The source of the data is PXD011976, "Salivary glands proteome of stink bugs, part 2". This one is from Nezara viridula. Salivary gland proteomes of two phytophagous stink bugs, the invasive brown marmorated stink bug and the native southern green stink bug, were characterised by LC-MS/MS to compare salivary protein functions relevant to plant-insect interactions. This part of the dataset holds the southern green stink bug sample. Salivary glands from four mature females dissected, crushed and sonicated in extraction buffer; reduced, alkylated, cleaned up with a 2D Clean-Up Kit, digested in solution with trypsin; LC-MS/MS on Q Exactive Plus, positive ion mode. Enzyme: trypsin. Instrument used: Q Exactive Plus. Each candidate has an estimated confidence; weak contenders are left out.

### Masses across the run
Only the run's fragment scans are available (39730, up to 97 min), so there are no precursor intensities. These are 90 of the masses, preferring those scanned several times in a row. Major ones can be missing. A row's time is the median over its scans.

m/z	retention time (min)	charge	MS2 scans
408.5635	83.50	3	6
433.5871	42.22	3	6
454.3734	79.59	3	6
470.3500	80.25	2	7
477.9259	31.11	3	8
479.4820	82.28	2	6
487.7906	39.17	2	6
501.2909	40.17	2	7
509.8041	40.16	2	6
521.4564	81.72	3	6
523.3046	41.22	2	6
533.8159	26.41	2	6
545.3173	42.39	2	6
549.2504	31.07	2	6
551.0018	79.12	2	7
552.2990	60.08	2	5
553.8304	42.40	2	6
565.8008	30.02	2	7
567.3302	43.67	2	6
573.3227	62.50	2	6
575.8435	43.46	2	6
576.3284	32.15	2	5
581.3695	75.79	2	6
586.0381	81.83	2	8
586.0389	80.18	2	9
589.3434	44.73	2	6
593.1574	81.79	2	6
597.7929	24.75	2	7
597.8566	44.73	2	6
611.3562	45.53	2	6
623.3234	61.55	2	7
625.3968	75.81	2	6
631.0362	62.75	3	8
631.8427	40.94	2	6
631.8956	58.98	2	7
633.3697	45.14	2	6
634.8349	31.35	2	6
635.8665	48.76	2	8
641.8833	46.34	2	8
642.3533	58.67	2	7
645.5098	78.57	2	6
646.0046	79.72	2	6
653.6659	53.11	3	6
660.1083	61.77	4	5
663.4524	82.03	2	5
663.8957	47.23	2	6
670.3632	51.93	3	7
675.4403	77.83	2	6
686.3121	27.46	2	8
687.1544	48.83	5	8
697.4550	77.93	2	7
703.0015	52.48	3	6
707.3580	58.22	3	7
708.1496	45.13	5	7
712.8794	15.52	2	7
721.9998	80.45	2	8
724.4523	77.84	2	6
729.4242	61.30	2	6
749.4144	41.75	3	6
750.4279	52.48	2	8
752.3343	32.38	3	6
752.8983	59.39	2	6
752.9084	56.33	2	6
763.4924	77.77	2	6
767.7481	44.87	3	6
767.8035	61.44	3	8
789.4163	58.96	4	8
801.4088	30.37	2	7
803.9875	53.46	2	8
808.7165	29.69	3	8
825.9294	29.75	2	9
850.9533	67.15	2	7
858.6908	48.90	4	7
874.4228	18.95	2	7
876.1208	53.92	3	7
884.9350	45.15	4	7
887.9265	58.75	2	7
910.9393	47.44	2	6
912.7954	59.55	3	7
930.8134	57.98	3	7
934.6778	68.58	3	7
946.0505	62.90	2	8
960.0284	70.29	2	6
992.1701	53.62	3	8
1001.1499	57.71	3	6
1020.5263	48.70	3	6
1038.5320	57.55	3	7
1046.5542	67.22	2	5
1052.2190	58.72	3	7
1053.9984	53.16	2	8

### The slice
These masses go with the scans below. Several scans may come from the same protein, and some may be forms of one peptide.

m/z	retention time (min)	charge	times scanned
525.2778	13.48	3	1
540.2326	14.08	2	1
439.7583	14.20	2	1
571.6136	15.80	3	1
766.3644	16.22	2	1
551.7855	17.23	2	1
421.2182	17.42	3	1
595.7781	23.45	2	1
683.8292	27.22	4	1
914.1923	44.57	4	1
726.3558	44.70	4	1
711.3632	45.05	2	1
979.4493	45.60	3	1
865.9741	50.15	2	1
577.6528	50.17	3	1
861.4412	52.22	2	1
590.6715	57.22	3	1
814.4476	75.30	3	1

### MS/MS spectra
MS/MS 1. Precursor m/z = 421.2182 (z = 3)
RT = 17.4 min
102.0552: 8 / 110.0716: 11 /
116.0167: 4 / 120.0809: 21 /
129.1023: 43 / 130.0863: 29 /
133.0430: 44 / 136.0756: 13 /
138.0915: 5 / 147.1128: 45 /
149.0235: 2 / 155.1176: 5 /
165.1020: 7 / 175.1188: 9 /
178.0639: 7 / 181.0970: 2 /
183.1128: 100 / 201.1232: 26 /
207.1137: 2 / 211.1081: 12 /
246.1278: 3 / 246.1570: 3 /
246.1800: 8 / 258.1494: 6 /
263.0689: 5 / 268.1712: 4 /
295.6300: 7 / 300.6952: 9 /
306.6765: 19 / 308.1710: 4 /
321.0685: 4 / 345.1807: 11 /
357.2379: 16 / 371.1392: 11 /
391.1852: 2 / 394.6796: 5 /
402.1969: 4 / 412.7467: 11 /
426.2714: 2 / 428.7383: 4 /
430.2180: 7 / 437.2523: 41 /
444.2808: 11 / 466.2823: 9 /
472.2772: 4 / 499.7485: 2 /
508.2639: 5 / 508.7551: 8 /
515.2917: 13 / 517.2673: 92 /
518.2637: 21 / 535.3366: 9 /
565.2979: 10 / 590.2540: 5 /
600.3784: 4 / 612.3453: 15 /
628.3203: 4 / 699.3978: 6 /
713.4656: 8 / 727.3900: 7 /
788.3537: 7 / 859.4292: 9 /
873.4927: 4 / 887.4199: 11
Call: EVC[+57.0215]C[+57.0215]LRPTVK, very strong, 99%
Protein: Ataxin-2 C-terminal domain-containing protein (NEZAVI_LOCUS13744, A0A9P0HPR8)
Identified fragments:
102.0552 → a1
129.1023 → y1-18
130.0863 → y1-17
133.0430 → Imm-C(cam)
147.1128 → y1
201.1232 → a2
211.1081 → b2-18
246.1800 → y2
300.6952 → y5(2+)
321.0685 → internal C[+57.0215]C[+57.0215]
345.1807 → y8(3+)
357.2379 → y6(2+)
371.1392 → b3-18
426.2714 → y4-18
428.7383 → y7-17(2+)
437.2523 → y7(2+)
444.2808 → y4
508.2639 → y8-18(2+)
508.7551 → y8-17(2+)
517.2673 → y8(2+)
590.2540 → internal C[+57.0215]C[+57.0215]LR
600.3784 → y5
713.4656 → y6
873.4927 → y7

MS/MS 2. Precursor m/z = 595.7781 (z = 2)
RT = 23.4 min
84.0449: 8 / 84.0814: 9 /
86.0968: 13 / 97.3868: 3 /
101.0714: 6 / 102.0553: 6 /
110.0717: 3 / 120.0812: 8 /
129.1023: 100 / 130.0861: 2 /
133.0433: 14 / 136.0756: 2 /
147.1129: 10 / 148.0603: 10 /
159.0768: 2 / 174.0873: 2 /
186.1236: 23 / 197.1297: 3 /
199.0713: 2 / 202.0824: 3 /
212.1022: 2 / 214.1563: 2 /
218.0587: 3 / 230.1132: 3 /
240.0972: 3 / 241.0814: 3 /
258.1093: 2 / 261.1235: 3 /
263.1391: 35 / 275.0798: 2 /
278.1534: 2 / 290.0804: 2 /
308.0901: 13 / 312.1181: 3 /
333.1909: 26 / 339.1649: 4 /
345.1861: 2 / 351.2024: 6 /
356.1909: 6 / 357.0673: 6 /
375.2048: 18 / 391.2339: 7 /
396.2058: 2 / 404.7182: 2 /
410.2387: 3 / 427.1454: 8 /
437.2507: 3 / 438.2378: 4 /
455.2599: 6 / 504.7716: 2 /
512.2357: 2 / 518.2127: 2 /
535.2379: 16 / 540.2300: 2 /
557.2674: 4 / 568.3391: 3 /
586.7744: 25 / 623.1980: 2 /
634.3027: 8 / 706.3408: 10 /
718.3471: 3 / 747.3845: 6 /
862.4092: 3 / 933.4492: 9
Call: QEADLVC[+57.0215]PMK, very strong, 99%
Protein: Ataxin-2 C-terminal domain-containing protein (NEZAVI_LOCUS13744, A0A9P0HPR8)
Identified fragments:
84.0449 → Imm-E-18
84.0814 → Imm-K-17
86.0968 → Imm-L/I
101.0714 → a1
102.0553 → Imm-E
129.1023 → y1-18
130.0861 → y1-17
133.0433 → Imm-C(cam)
147.1129 → y1
230.1132 → a2
240.0972 → b2-18
241.0814 → b2-17
258.1093 → b2
261.1235 → y2-17
278.1534 → y2
312.1181 → b3-17
375.2048 → y3
427.1454 → b4-17
518.2127 → y4-17
535.2379 → y4
540.2300 → b5-17
557.2674 → b5
586.7744 → precursor-18(2+)
634.3027 → y5
747.3845 → y6
862.4092 → y7
933.4492 → y8

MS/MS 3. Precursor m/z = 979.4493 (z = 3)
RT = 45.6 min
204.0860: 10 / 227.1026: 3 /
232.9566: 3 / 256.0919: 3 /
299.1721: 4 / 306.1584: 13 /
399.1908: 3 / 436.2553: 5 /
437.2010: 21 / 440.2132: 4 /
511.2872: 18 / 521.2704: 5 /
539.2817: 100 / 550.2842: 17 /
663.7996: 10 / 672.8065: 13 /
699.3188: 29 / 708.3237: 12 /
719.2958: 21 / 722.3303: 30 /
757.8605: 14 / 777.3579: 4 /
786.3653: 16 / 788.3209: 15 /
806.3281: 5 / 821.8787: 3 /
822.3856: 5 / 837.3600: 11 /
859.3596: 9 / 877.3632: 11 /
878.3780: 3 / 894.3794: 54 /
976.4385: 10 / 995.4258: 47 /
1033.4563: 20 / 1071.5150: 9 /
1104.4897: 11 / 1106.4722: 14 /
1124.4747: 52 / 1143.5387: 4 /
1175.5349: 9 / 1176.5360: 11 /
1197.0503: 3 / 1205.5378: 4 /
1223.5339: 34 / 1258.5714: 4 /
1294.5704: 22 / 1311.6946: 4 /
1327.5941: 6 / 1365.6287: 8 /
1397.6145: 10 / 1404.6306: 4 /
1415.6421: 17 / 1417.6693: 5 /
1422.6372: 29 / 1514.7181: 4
Call: VGDGPIPGSGAYADSAVGAAVETGDGDIMMR, very strong, 99%
Protein: N(4)-(beta-N-acetylglucosaminyl)-L-asparaginase (NEZAVI_LOCUS3876, A0A9P0H3S2)
Identified fragments:
299.1721 → internal AVGA
306.1584 → y2
437.2010 → y3
511.2872 → a6
521.2704 → b6-18
539.2817 → b6
550.2842 → y4
722.3303 → y6
837.3600 → y7
877.3632 → y8-17
894.3794 → y8
995.4258 → y9
1071.5150 → b12
1106.4722 → y10-18
1124.4747 → y10
1205.5378 → y11-18
1223.5339 → y11
1294.5704 → y12
1365.6287 → y13
1397.6145 → b16-18
1404.6306 → y14-18
1415.6421 → b16
1422.6372 → y14
1514.7181 → b17

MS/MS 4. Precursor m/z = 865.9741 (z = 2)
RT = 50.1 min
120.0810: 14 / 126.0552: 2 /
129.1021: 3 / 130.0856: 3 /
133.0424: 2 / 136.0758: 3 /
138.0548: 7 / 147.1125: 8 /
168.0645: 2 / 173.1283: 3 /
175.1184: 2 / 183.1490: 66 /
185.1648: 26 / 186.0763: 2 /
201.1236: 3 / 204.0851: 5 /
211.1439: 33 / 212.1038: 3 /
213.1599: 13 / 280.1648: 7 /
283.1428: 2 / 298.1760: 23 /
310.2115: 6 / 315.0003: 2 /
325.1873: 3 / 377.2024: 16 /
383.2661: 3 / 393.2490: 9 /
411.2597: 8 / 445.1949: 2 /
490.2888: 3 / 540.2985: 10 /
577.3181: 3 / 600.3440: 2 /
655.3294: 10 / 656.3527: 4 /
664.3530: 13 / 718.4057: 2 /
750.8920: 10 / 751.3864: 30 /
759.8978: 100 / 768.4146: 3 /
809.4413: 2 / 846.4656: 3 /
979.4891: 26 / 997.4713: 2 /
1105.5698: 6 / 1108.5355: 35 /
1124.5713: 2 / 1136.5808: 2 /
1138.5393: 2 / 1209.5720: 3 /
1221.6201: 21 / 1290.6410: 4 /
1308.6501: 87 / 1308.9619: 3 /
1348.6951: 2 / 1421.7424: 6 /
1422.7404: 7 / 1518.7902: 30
Call: LVPISLEDLSSSITEK, very strong, 99%
Protein: Ataxin-2 C-terminal domain-containing protein (NEZAVI_LOCUS13744, A0A9P0HPR8)
Identified fragments:
129.1021 → y1-18
130.0856 → y1-17
147.1125 → y1
173.1283 → internal IS-28
183.1490 → internal PI-28
185.1648 → a2
201.1236 → internal IS
211.1439 → internal PI
213.1599 → b2
280.1648 → internal PIS-18
298.1760 → internal PIS
310.2115 → b3
377.2024 → y3
411.2597 → internal PISL
445.1949 → internal SLED
490.2888 → y4
540.2985 → internal PISLE
577.3181 → y5
655.3294 → internal PISLED
664.3530 → y6
750.8920 → y14-18(2+)
751.3864 → y7
759.8978 → y14(2+)
809.4413 → y15(2+)
846.4656 → y8-18
979.4891 → y9
1108.5355 → y10
1221.6201 → y11
1290.6410 → y12-18
1308.6501 → y12
1421.7424 → y13
1422.7404 → y13 isotope
1518.7902 → y14

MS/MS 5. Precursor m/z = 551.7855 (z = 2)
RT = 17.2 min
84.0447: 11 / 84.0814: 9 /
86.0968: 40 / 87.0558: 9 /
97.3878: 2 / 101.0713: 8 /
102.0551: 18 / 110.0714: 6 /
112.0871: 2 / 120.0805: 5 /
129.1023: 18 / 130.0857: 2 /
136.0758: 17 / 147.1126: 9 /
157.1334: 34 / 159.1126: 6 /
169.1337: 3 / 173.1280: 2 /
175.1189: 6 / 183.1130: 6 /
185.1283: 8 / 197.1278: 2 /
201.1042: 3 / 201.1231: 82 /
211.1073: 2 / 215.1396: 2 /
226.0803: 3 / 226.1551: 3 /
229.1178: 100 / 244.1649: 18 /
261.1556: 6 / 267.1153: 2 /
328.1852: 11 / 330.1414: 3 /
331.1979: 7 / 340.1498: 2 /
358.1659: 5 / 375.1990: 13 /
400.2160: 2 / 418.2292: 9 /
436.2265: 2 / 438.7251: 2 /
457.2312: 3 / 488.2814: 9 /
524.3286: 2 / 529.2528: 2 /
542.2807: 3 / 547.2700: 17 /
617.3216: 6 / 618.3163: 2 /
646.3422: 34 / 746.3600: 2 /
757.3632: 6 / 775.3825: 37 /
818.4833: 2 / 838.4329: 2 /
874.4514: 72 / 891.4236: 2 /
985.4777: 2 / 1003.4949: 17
Call: VEVEVESSPK, very strong, 99%
Protein: Ataxin-2 C-terminal domain-containing protein (NEZAVI_LOCUS13744, A0A9P0HPR8)
Identified fragments:
84.0447 → Imm-E-18
84.0814 → Imm-K-17
102.0551 → Imm-E
129.1023 → y1-18
130.0857 → y1-17
147.1126 → y1
201.1231 → a2
211.1073 → b2-18
226.1551 → y2-18
229.1178 → b2
244.1649 → y2
328.1852 → b3
331.1979 → y3
400.2160 → y4-18
418.2292 → y4
457.2312 → b4
547.2700 → y5
646.3422 → y6
757.3632 → y7-18
775.3825 → y7
874.4514 → y8
985.4777 → y9-18
1003.4949 → y9

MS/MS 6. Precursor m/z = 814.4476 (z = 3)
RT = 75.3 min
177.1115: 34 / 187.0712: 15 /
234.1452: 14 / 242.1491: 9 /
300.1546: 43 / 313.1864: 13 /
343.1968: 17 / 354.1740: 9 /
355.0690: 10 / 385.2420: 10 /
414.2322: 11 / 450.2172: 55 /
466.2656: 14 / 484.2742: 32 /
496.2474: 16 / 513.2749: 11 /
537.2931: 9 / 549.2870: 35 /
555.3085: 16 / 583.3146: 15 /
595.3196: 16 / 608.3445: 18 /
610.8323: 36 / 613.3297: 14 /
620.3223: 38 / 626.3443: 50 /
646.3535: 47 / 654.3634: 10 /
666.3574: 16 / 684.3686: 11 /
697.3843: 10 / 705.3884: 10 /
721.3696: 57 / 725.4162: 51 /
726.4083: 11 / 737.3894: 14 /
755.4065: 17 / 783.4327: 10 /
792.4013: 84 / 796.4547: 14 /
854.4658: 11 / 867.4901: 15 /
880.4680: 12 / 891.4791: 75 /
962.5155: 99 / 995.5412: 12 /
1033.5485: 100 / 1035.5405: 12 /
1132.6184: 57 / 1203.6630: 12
Call: EGLIAAAVAAAGAATAVAAVATAVSESK, very strong, 98%
Protein: Ataxin-2 C-terminal domain-containing protein (NEZAVI_LOCUS13744, A0A9P0HPR8)
Identified fragments:
187.0712 → b2
234.1452 → y2
242.1491 → internal AAV
300.1546 → b3
313.1864 → internal AAAV
343.1968 → internal ATAV
450.2172 → y4
466.2656 → b5-18
484.2742 → b5
537.2931 → b6-18
549.2870 → y5
555.3085 → b6
608.3445 → b7-18
620.3223 → y6
626.3443 → b7
721.3696 → y7
725.4162 → b8
792.4013 → y8
796.4547 → b9
867.4901 → b10
891.4791 → y9
962.5155 → y10
995.5412 → b12
1033.5485 → y11
1132.6184 → y12
1203.6630 → y13

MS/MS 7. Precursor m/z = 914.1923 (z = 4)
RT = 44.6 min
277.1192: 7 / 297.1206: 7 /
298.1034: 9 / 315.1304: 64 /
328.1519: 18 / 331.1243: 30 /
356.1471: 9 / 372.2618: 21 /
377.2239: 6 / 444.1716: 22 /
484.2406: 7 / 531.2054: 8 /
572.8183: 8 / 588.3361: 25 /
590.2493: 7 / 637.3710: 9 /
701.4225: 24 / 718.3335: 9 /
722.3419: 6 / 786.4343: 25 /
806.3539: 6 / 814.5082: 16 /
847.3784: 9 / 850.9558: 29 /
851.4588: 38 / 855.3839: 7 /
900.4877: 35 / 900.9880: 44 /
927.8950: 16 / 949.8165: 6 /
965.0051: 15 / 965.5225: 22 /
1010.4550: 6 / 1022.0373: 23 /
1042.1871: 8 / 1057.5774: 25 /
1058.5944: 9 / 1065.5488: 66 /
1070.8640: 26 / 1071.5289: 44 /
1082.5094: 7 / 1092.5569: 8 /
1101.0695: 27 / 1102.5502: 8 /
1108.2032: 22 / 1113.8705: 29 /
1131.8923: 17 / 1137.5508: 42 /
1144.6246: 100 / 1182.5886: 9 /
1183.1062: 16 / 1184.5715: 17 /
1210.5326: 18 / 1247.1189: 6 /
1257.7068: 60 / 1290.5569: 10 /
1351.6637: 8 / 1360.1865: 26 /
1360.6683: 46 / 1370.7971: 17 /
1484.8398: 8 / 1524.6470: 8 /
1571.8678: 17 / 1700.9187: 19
Call: NEAESFEKPEEYASNEVESNLISNEILSEKPK, very strong, 99%
Protein: Ataxin-2 C-terminal domain-containing protein (NEZAVI_LOCUS13744, A0A9P0HPR8)
Identified fragments:
277.1192 → internal FE
297.1206 → b3-18
298.1034 → b3-17
315.1304 → b3
331.1243 → internal SNE
356.1471 → internal PEE
372.2618 → y3
444.1716 → b4
484.2406 → internal EKPE
531.2054 → b5
572.8183 → y10(2+)
588.3361 → y5
590.2493 → internal PEEYA
701.4225 → y6
786.4343 → y14(2+)
806.3539 → b14(2+)
814.5082 → y7
850.9558 → y15(2+)
851.4588 → y15(2+) isotope
900.4877 → y16(2+)
900.9880 → y16(2+) isotope
927.8950 → b16(2+)
949.8165 → y25(3+)
965.0051 → y17(2+)
1022.0373 → y18(2+)
1057.5774 → y9
1065.5488 → y19(2+)
1070.8640 → y28(3+)
1092.5569 → y20-17(2+)
1101.0695 → y20(2+)
1113.8705 → y29(3+)
1137.5508 → b30(3+)
1144.6246 → y10
1182.5886 → y21(2+)
1247.1189 → y22(2+)
1257.7068 → y11
1290.5569 → b11
1351.6637 → y24-17(2+)
1360.1865 → y24(2+)
1370.7971 → y12
1484.8398 → y13
1524.6470 → b13
1571.8678 → y14
1700.9187 → y15

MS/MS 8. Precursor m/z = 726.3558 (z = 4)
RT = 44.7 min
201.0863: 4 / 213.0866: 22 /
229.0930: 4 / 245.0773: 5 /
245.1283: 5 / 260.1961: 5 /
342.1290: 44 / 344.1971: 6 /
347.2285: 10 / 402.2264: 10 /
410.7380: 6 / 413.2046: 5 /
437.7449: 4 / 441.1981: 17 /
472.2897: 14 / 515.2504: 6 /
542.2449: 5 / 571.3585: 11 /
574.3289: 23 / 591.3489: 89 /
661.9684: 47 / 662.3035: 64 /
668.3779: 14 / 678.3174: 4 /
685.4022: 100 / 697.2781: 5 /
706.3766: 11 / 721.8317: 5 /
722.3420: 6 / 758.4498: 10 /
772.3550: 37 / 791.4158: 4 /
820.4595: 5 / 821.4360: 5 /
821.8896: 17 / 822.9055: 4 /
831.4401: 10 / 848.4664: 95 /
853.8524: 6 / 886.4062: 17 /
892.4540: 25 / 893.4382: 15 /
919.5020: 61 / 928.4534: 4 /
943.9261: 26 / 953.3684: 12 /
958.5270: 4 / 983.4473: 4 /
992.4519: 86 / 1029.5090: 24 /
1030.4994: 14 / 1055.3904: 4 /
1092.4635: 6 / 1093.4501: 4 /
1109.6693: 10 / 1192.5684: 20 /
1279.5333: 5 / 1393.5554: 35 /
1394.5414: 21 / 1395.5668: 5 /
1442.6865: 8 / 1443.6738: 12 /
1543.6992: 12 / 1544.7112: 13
Call: KPFVVNYAPDEVTSYYHGEDPFSIK, very strong, 99%
Protein: Ataxin-2 C-terminal domain-containing protein (NEZAVI_LOCUS13744, A0A9P0HPR8)
Identified fragments:
213.0866 → internal PD
245.0773 → internal DE
245.1283 → internal PF
260.1961 → y2
342.1290 → internal PDE
344.1971 → internal PFV
347.2285 → y3
441.1981 → internal PDEV
472.2897 → b4
515.2504 → y9(2+)
542.2449 → internal PDEVT
571.3585 → b5
574.3289 → y5-17
591.3489 → y5
661.9684 → y17(3+)
662.3035 → y17(3+) isotope
668.3779 → b6-17
678.3174 → y11(2+)
685.4022 → b6
706.3766 → y6
721.8317 → y12(2+)
772.3550 → y13(2+)
821.8896 → y14(2+)
831.4401 → b7-17
848.4664 → b7
886.4062 → y15(2+)
919.5020 → b8
928.4534 → b16-18(2+)
943.9261 → y16(2+)
983.4473 → y17-18(2+)
992.4519 → y17(2+)
1192.5684 → y10
1543.6992 → y13
1544.7112 → y13 isotope

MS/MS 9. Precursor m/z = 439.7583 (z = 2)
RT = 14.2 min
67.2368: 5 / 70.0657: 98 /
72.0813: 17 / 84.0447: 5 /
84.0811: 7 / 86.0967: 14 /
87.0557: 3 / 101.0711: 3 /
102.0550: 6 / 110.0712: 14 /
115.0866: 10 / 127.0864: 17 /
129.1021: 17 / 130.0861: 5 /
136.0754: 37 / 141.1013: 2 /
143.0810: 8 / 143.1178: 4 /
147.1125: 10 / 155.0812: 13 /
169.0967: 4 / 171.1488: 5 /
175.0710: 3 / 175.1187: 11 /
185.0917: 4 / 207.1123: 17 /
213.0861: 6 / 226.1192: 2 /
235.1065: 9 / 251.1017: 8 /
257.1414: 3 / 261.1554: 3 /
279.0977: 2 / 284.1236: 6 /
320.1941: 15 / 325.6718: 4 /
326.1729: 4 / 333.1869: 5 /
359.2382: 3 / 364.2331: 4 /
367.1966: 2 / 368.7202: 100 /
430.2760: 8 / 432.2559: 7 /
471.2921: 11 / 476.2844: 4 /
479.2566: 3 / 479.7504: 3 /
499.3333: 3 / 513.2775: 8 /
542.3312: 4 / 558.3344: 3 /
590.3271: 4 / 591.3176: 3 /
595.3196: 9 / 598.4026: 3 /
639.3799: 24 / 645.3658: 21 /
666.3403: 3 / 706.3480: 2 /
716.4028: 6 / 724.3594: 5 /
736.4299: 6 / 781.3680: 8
Call: AAPPAPINK, very strong, 99%
Protein: Ataxin-2 C-terminal domain-containing protein (NEZAVI_LOCUS13744, A0A9P0HPR8)
Identified fragments:
70.0657 → Imm-P
84.0811 → Imm-K-17
86.0967 → Imm-L/I
87.0557 → Imm-N
115.0866 → a2
129.1021 → y1-18
130.0861 → y1-17
141.1013 → internal AP-28
143.0810 → b2
147.1125 → y1
169.0967 → internal AP
261.1554 → y2
320.1941 → y6(2+)
368.7202 → y7(2+)
471.2921 → y4
476.2844 → internal PPAPI
542.3312 → y5
590.3271 → internal PPAPIN
639.3799 → y6
736.4299 → y7

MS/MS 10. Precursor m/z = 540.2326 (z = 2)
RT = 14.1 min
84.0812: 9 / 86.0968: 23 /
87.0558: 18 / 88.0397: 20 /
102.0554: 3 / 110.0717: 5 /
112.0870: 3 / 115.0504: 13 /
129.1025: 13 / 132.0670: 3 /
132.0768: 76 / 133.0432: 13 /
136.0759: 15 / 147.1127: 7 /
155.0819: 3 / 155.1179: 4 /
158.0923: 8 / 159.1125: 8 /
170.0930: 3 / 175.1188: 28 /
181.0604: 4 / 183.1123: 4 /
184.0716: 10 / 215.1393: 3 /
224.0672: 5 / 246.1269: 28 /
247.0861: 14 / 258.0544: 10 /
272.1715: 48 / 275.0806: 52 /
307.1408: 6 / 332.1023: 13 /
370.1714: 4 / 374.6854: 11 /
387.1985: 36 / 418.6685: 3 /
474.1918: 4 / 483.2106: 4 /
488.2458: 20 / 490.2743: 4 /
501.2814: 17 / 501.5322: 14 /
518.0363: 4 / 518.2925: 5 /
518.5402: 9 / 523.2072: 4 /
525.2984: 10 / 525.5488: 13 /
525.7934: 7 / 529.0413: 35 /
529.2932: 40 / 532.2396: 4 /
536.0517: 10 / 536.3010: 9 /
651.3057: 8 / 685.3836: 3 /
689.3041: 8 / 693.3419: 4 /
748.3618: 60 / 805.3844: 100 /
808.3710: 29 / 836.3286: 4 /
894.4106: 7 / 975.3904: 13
Call: NC[+57.0215]GPYTPDR, very strong, 99%
Protein: N(4)-(beta-N-acetylglucosaminyl)-L-asparaginase (NEZAVI_LOCUS3876, A0A9P0H3S2)
Identified fragments:
87.0558 → a1
88.0397 → Imm-D
112.0870 → Imm-R-17
133.0432 → Imm-C(cam)
136.0759 → Imm-Y
155.0819 → internal GP
158.0923 → y1-17
175.1188 → y1
247.0861 → a2
258.0544 → b2-17
275.0806 → b2
332.1023 → b3
370.1714 → y3-17
374.6854 → y6(2+)
387.1985 → y3
483.2106 → y8(2+)
488.2458 → y4
651.3057 → y5
748.3618 → y6
805.3844 → y7

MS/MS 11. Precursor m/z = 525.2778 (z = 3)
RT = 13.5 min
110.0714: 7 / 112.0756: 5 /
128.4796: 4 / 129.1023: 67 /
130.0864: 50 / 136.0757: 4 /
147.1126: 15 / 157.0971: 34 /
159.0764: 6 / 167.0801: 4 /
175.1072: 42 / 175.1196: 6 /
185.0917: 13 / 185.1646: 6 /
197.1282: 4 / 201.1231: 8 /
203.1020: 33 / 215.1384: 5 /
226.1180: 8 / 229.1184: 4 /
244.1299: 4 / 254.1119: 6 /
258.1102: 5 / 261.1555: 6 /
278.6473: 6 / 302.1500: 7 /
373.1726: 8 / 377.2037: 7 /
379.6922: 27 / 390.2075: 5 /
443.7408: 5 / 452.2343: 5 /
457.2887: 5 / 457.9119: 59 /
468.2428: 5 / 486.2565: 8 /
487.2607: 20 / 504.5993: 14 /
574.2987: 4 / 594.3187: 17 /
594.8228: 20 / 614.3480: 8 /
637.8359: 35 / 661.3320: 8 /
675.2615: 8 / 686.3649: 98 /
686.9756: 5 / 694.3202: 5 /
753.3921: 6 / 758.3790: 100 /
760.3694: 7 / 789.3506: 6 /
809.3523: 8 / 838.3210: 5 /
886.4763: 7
Call: TTPSSTLKPSSPSQR, very strong, 99%
Protein: Ataxin-2 C-terminal domain-containing protein (NEZAVI_LOCUS13744, A0A9P0HPR8)
Identified fragments:
175.1072 → a2
175.1196 → y1
185.0917 → b2-18
197.1282 → internal TL-18
203.1020 → b2
215.1384 → internal TL
278.6473 → y5-18(2+)
373.1726 → internal TPSS
379.6922 → y7(2+)
390.2075 → y3
443.7408 → y8(2+)
457.9119 → y13(3+)
486.2565 → internal PSSTL
487.2607 → y4
574.2987 → y5
594.3187 → y11(2+)
594.8228 → y11(2+) isotope
614.3480 → internal PSSTLK
637.8359 → y12(2+)
661.3320 → y6
686.3649 → y13(2+)
758.3790 → y7
886.4763 → y8

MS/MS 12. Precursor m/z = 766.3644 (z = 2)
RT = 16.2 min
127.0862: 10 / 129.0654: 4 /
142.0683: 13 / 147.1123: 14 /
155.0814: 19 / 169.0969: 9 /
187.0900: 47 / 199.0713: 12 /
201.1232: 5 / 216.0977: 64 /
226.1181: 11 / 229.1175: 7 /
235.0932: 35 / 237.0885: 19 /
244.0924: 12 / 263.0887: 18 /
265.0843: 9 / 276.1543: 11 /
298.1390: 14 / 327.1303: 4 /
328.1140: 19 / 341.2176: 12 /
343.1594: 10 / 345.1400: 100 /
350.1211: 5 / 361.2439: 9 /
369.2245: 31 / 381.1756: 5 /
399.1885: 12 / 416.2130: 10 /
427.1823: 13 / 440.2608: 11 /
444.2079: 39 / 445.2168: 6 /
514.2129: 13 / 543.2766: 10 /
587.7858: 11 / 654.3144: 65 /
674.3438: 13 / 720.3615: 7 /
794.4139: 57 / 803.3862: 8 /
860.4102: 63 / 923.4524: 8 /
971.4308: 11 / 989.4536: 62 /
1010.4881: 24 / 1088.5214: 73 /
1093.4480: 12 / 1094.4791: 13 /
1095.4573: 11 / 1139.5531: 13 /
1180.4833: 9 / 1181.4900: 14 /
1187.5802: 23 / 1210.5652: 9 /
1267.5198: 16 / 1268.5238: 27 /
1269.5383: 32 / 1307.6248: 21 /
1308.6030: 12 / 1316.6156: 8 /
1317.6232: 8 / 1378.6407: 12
Call: TNEVVEGENNAVEK, very strong, 99%
Protein: Ataxin-2 C-terminal domain-containing protein (NEZAVI_LOCUS13744, A0A9P0HPR8)
Identified fragments:
147.1123 → y1
199.0713 → b2-17
201.1232 → internal EV-28
216.0977 → b2
229.1175 → internal EV
244.0924 → internal NE
276.1543 → y2
327.1303 → b3-18
328.1140 → b3-17
343.1594 → internal NEV
345.1400 → b3
416.2130 → a4
427.1823 → b4-17
444.2079 → b4
543.2766 → b5
654.3144 → b6-18
674.3438 → y6
803.3862 → y7
860.4102 → y8
971.4308 → y9-18
989.4536 → y9
1088.5214 → y10
1187.5802 → y11
1316.6156 → y12
1317.6232 → y12 isotope
Likely also present: GPAPAESEPQEAPPR (2+), giving b2 155.0814, b3 226.1181, y3 369.2245, y4 440.2608, y7 794.4139, y8 923.4524, y9 1010.4881, y11 1210.5652, y12 1307.6248

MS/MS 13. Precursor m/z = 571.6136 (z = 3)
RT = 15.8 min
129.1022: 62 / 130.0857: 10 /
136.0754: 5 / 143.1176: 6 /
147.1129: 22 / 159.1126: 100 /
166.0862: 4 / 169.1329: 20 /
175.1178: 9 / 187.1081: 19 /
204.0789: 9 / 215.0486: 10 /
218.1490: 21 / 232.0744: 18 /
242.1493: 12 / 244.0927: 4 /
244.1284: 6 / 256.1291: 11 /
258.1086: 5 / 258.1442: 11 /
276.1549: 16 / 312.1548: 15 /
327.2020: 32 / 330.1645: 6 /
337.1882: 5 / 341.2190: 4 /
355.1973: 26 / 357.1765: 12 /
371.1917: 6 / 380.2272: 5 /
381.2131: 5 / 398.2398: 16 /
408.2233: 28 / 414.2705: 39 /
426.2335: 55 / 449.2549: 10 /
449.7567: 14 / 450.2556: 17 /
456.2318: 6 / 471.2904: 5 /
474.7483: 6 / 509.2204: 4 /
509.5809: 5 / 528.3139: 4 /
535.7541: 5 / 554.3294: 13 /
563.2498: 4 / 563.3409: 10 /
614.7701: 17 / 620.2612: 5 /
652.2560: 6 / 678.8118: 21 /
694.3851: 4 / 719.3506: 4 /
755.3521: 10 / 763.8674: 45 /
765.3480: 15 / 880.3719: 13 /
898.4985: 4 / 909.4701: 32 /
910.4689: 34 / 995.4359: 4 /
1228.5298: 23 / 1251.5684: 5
Call: SVGIKPNHDLC[+57.0215]SEEK, very strong, 99%
Protein: Ataxin-2 C-terminal domain-containing protein (NEZAVI_LOCUS13744, A0A9P0HPR8)
Identified fragments:
129.1022 → y1-18
130.0857 → y1-17
147.1129 → y1
159.1126 → a2
187.1081 → b2
244.1284 → b3
258.1442 → y2-18
276.1549 → y2
408.2233 → b8-18(2+)
474.7483 → b9(2+)
509.2204 → y8(2+)
509.5809 → y13(3+)
614.7701 → y10(2+)
652.2560 → y5
678.8118 → y11(2+)
719.3506 → b13(2+)
755.3521 → y13-17(2+)
763.8674 → y13(2+)
765.3480 → y6
880.3719 → y7
1228.5298 → y10
Likely also present: AC[+57.0215]GGTMITTTK (2+), giving b2 232.0744, y4 450.2556, y5 563.3409, y6 694.3851, y9 909.4701

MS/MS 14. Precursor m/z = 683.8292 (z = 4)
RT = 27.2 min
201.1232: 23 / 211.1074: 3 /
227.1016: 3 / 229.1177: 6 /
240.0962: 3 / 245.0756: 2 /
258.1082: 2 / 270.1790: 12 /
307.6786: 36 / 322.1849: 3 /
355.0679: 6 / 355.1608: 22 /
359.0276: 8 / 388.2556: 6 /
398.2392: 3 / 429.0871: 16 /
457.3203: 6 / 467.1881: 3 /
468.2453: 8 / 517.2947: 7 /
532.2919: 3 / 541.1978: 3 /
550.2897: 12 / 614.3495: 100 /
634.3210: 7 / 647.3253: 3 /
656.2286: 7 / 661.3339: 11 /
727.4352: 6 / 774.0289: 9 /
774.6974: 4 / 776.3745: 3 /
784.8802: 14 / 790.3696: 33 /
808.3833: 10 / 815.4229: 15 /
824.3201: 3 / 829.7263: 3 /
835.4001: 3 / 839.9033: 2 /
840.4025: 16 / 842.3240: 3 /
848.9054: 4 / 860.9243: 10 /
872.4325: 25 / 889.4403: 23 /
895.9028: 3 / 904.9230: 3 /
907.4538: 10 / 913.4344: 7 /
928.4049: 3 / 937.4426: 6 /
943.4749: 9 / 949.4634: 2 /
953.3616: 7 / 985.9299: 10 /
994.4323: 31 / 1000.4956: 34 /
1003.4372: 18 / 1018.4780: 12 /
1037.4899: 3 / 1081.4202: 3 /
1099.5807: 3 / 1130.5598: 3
Call: EVLAHEEVEQSVDHSNSDIPEQIK, very strong, 99%
Protein: Ataxin-2 C-terminal domain-containing protein (NEZAVI_LOCUS13744, A0A9P0HPR8)
Identified fragments:
201.1232 → a2
211.1074 → b2-18
227.1016 → internal PE
229.1177 → b2
240.0962 → internal EQ-18
258.1082 → internal EQ
307.6786 → y5(2+)
322.1849 → internal LAH
355.1608 → internal PEQ
388.2556 → y3
467.1881 → internal AHEE
468.2453 → internal IPEQ
517.2947 → y4
532.2919 → b5-18
614.3495 → y5
634.3210 → y11(2+)
661.3339 → b6-18
727.4352 → y6
774.0289 → y20(3+)
776.3745 → y14-17(2+)
784.8802 → y14(2+)
790.3696 → b7-18
808.3833 → b7
835.4001 → y22(3+)
839.9033 → y15-18(2+)
840.4025 → y15-17(2+)
848.9054 → y15(2+)
889.4403 → b8-18
904.9230 → y16-17(2+)
907.4538 → b8
913.4344 → y16(2+)
994.4323 → b18-18(2+)
1003.4372 → b18(2+)
1018.4780 → b9-18
1130.5598 → y10

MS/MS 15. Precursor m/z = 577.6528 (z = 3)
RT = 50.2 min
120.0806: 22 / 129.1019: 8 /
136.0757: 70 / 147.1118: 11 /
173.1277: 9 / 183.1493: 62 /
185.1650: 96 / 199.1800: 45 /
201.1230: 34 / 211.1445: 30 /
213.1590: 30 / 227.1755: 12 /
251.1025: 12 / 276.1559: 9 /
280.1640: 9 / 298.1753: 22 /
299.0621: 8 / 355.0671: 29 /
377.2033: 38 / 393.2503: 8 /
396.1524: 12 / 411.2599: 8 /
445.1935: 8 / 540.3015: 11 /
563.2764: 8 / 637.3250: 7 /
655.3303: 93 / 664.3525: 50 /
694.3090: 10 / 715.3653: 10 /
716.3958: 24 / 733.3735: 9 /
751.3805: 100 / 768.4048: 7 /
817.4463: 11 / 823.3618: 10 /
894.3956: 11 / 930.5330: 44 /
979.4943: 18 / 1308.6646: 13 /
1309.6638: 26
Same neutral mass as scan 4, at another charge and at about the same time. Recurring here: that scan's b2, y1, y3, y6, y7, y9 and y12.
Call: LVPISLEDLSSSITEK, very strong, 99%
Protein: Ataxin-2 C-terminal domain-containing protein (NEZAVI_LOCUS13744, A0A9P0HPR8)
Identified fragments:
129.1019 → y1-18
147.1118 → y1
185.1650 → a2
213.1590 → b2
276.1559 → y2
280.1640 → internal PIS-18
298.1753 → internal PIS
377.2033 → y3
411.2599 → internal PISL
445.1935 → internal SLED
540.3015 → internal PISLE
655.3303 → internal PISLED
664.3525 → y6
733.3735 → y7-18
751.3805 → y7
979.4943 → y9
1308.6646 → y12

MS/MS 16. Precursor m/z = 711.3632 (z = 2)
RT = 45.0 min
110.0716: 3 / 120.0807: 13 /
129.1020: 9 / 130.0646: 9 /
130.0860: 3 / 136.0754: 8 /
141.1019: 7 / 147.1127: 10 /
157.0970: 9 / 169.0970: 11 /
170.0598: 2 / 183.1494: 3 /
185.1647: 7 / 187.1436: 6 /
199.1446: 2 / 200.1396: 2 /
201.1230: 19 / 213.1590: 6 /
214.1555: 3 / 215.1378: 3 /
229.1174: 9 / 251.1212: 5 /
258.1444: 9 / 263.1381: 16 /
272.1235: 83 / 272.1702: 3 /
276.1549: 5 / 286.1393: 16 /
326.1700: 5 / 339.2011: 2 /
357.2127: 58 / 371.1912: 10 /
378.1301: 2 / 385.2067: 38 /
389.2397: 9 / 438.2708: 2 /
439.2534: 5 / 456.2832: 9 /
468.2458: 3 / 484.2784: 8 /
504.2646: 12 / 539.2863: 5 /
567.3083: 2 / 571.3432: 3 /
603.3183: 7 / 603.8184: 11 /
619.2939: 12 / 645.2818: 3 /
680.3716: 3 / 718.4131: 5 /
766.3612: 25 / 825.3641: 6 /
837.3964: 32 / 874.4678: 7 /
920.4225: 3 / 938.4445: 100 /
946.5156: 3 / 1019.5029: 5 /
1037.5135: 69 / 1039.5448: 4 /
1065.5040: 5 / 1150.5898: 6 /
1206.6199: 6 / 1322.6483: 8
Call: VGDIVTAFDDLEK, very strong, 99%
Protein: Ataxin-2 C-terminal domain-containing protein (NEZAVI_LOCUS13744, A0A9P0HPR8)
Identified fragments:
120.0807 → Imm-F
129.1020 → a2
130.0860 → y1-17
147.1127 → y1
157.0970 → b2
185.1647 → internal IV-28
201.1230 → internal VT
213.1590 → internal IV
229.1174 → internal DI
258.1444 → y2-18
272.1235 → b3
276.1549 → y2
286.1393 → internal GDI
357.2127 → a4
378.1301 → internal FDD
385.2067 → b4
389.2397 → y3
456.2832 → a5
484.2784 → b5
504.2646 → y4
567.3083 → b6-18
619.2939 → y5
766.3612 → y6
837.3964 → y7
938.4445 → y8
1019.5029 → y9-18
1037.5135 → y9
1150.5898 → y10
1322.6483 → y12

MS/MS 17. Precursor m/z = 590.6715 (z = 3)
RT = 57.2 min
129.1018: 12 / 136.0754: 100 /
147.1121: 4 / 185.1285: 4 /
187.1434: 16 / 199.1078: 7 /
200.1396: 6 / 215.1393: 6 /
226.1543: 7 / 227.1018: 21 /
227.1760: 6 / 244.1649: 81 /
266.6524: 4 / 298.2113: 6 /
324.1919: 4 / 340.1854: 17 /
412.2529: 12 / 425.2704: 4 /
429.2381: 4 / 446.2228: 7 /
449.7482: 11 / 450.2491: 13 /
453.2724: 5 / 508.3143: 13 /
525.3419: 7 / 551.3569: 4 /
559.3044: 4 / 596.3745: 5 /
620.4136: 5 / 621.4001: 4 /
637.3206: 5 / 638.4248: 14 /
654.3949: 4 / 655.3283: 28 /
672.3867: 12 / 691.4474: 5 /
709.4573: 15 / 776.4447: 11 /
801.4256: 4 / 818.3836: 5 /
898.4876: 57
Call: no confident match

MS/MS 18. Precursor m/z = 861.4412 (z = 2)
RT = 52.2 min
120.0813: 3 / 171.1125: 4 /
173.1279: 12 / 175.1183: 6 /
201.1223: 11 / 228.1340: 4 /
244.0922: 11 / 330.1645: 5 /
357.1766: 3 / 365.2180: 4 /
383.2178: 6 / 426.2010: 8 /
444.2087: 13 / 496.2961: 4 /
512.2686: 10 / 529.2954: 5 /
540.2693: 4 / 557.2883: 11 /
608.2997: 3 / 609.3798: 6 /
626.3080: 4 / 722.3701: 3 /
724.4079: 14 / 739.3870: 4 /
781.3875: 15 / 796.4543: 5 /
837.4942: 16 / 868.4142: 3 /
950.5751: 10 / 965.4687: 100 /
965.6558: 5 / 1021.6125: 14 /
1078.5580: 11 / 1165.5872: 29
Call: SLENISIPSPNEFFK, very strong, 99%
Protein: Ataxin-2 C-terminal domain-containing protein (NEZAVI_LOCUS13744, A0A9P0HPR8)
Identified fragments:
120.0813 → Imm-F
173.1279 → a2
201.1223 → b2
228.1340 → internal NI
244.0922 → internal EN
330.1645 → b3
357.1766 → internal LEN
426.2010 → b4-18
444.2087 → b4
529.2954 → a5
540.2693 → b5-17
557.2883 → b5
626.3080 → b6-18
739.3870 → b7-18
781.3875 → y6
868.4142 → y7
965.4687 → y8
1078.5580 → y9
1165.5872 → y10

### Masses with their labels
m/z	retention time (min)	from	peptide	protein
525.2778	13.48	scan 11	TTPSSTLKPSSPSQR	Ataxin-2 C-terminal domain-containing protein (A0A9P0HPR8)
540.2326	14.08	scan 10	NC[+57.0215]GPYTPDR	N(4)-(beta-N-acetylglucosaminyl)-L-asparaginase (A0A9P0H3S2)
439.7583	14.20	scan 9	AAPPAPINK	Ataxin-2 C-terminal domain-containing protein (A0A9P0HPR8)
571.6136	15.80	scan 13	SVGIKPNHDLC[+57.0215]SEEK	Ataxin-2 C-terminal domain-containing protein (A0A9P0HPR8)
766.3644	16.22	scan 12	TNEVVEGENNAVEK	Ataxin-2 C-terminal domain-containing protein (A0A9P0HPR8)
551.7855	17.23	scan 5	VEVEVESSPK	Ataxin-2 C-terminal domain-containing protein (A0A9P0HPR8)
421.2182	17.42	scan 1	EVC[+57.0215]C[+57.0215]LRPTVK	Ataxin-2 C-terminal domain-containing protein (A0A9P0HPR8)
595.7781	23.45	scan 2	QEADLVC[+57.0215]PMK	Ataxin-2 C-terminal domain-containing protein (A0A9P0HPR8)
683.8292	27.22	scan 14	EVLAHEEVEQSVDHSNSDIPEQIK	Ataxin-2 C-terminal domain-containing protein (A0A9P0HPR8)
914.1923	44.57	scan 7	NEAESFEKPEEYASNEVESNLISNEILSEKPK	Ataxin-2 C-terminal domain-containing protein (A0A9P0HPR8)
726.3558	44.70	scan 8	KPFVVNYAPDEVTSYYHGEDPFSIK	Ataxin-2 C-terminal domain-containing protein (A0A9P0HPR8)
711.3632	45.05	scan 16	VGDIVTAFDDLEK	Ataxin-2 C-terminal domain-containing protein (A0A9P0HPR8)
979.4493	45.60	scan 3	VGDGPIPGSGAYADSAVGAAVETGDGDIMMR	N(4)-(beta-N-acetylglucosaminyl)-L-asparaginase (A0A9P0H3S2)
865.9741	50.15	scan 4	LVPISLEDLSSSITEK	Ataxin-2 C-terminal domain-containing protein (A0A9P0HPR8)
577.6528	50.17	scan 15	LVPISLEDLSSSITEK	Ataxin-2 C-terminal domain-containing protein (A0A9P0HPR8)
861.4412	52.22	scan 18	SLENISIPSPNEFFK	Ataxin-2 C-terminal domain-containing protein (A0A9P0HPR8)
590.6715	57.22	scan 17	no label	-
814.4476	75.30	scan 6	EGLIAAAVAAAGAATAVAAVATAVSESK	Ataxin-2 C-terminal domain-containing protein (A0A9P0HPR8)

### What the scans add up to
- Scans 1, 2, 4, 5, 6, 7, 8, 9, 11, 12, 13, 14, 15, 16 and 18: 14 peptides of Ataxin-2 C-terminal domain-containing protein (NEZAVI_LOCUS13744, A0A9P0HPR8). These scans cover residues 36-50, 340-349, 387-400, 436-459, 607-675, 766-775, 1013-1044, 1054-1063, 1110-1137, 1337-1351 and 1406-1414 of its 1497 residues.
- Scans 3 and 10: 2 peptides of N(4)-(beta-N-acetylglucosaminyl)-L-asparaginase (NEZAVI_LOCUS3876, A0A9P0H3S2). These scans cover residues 175-183 and 232-262 of its 340 residues.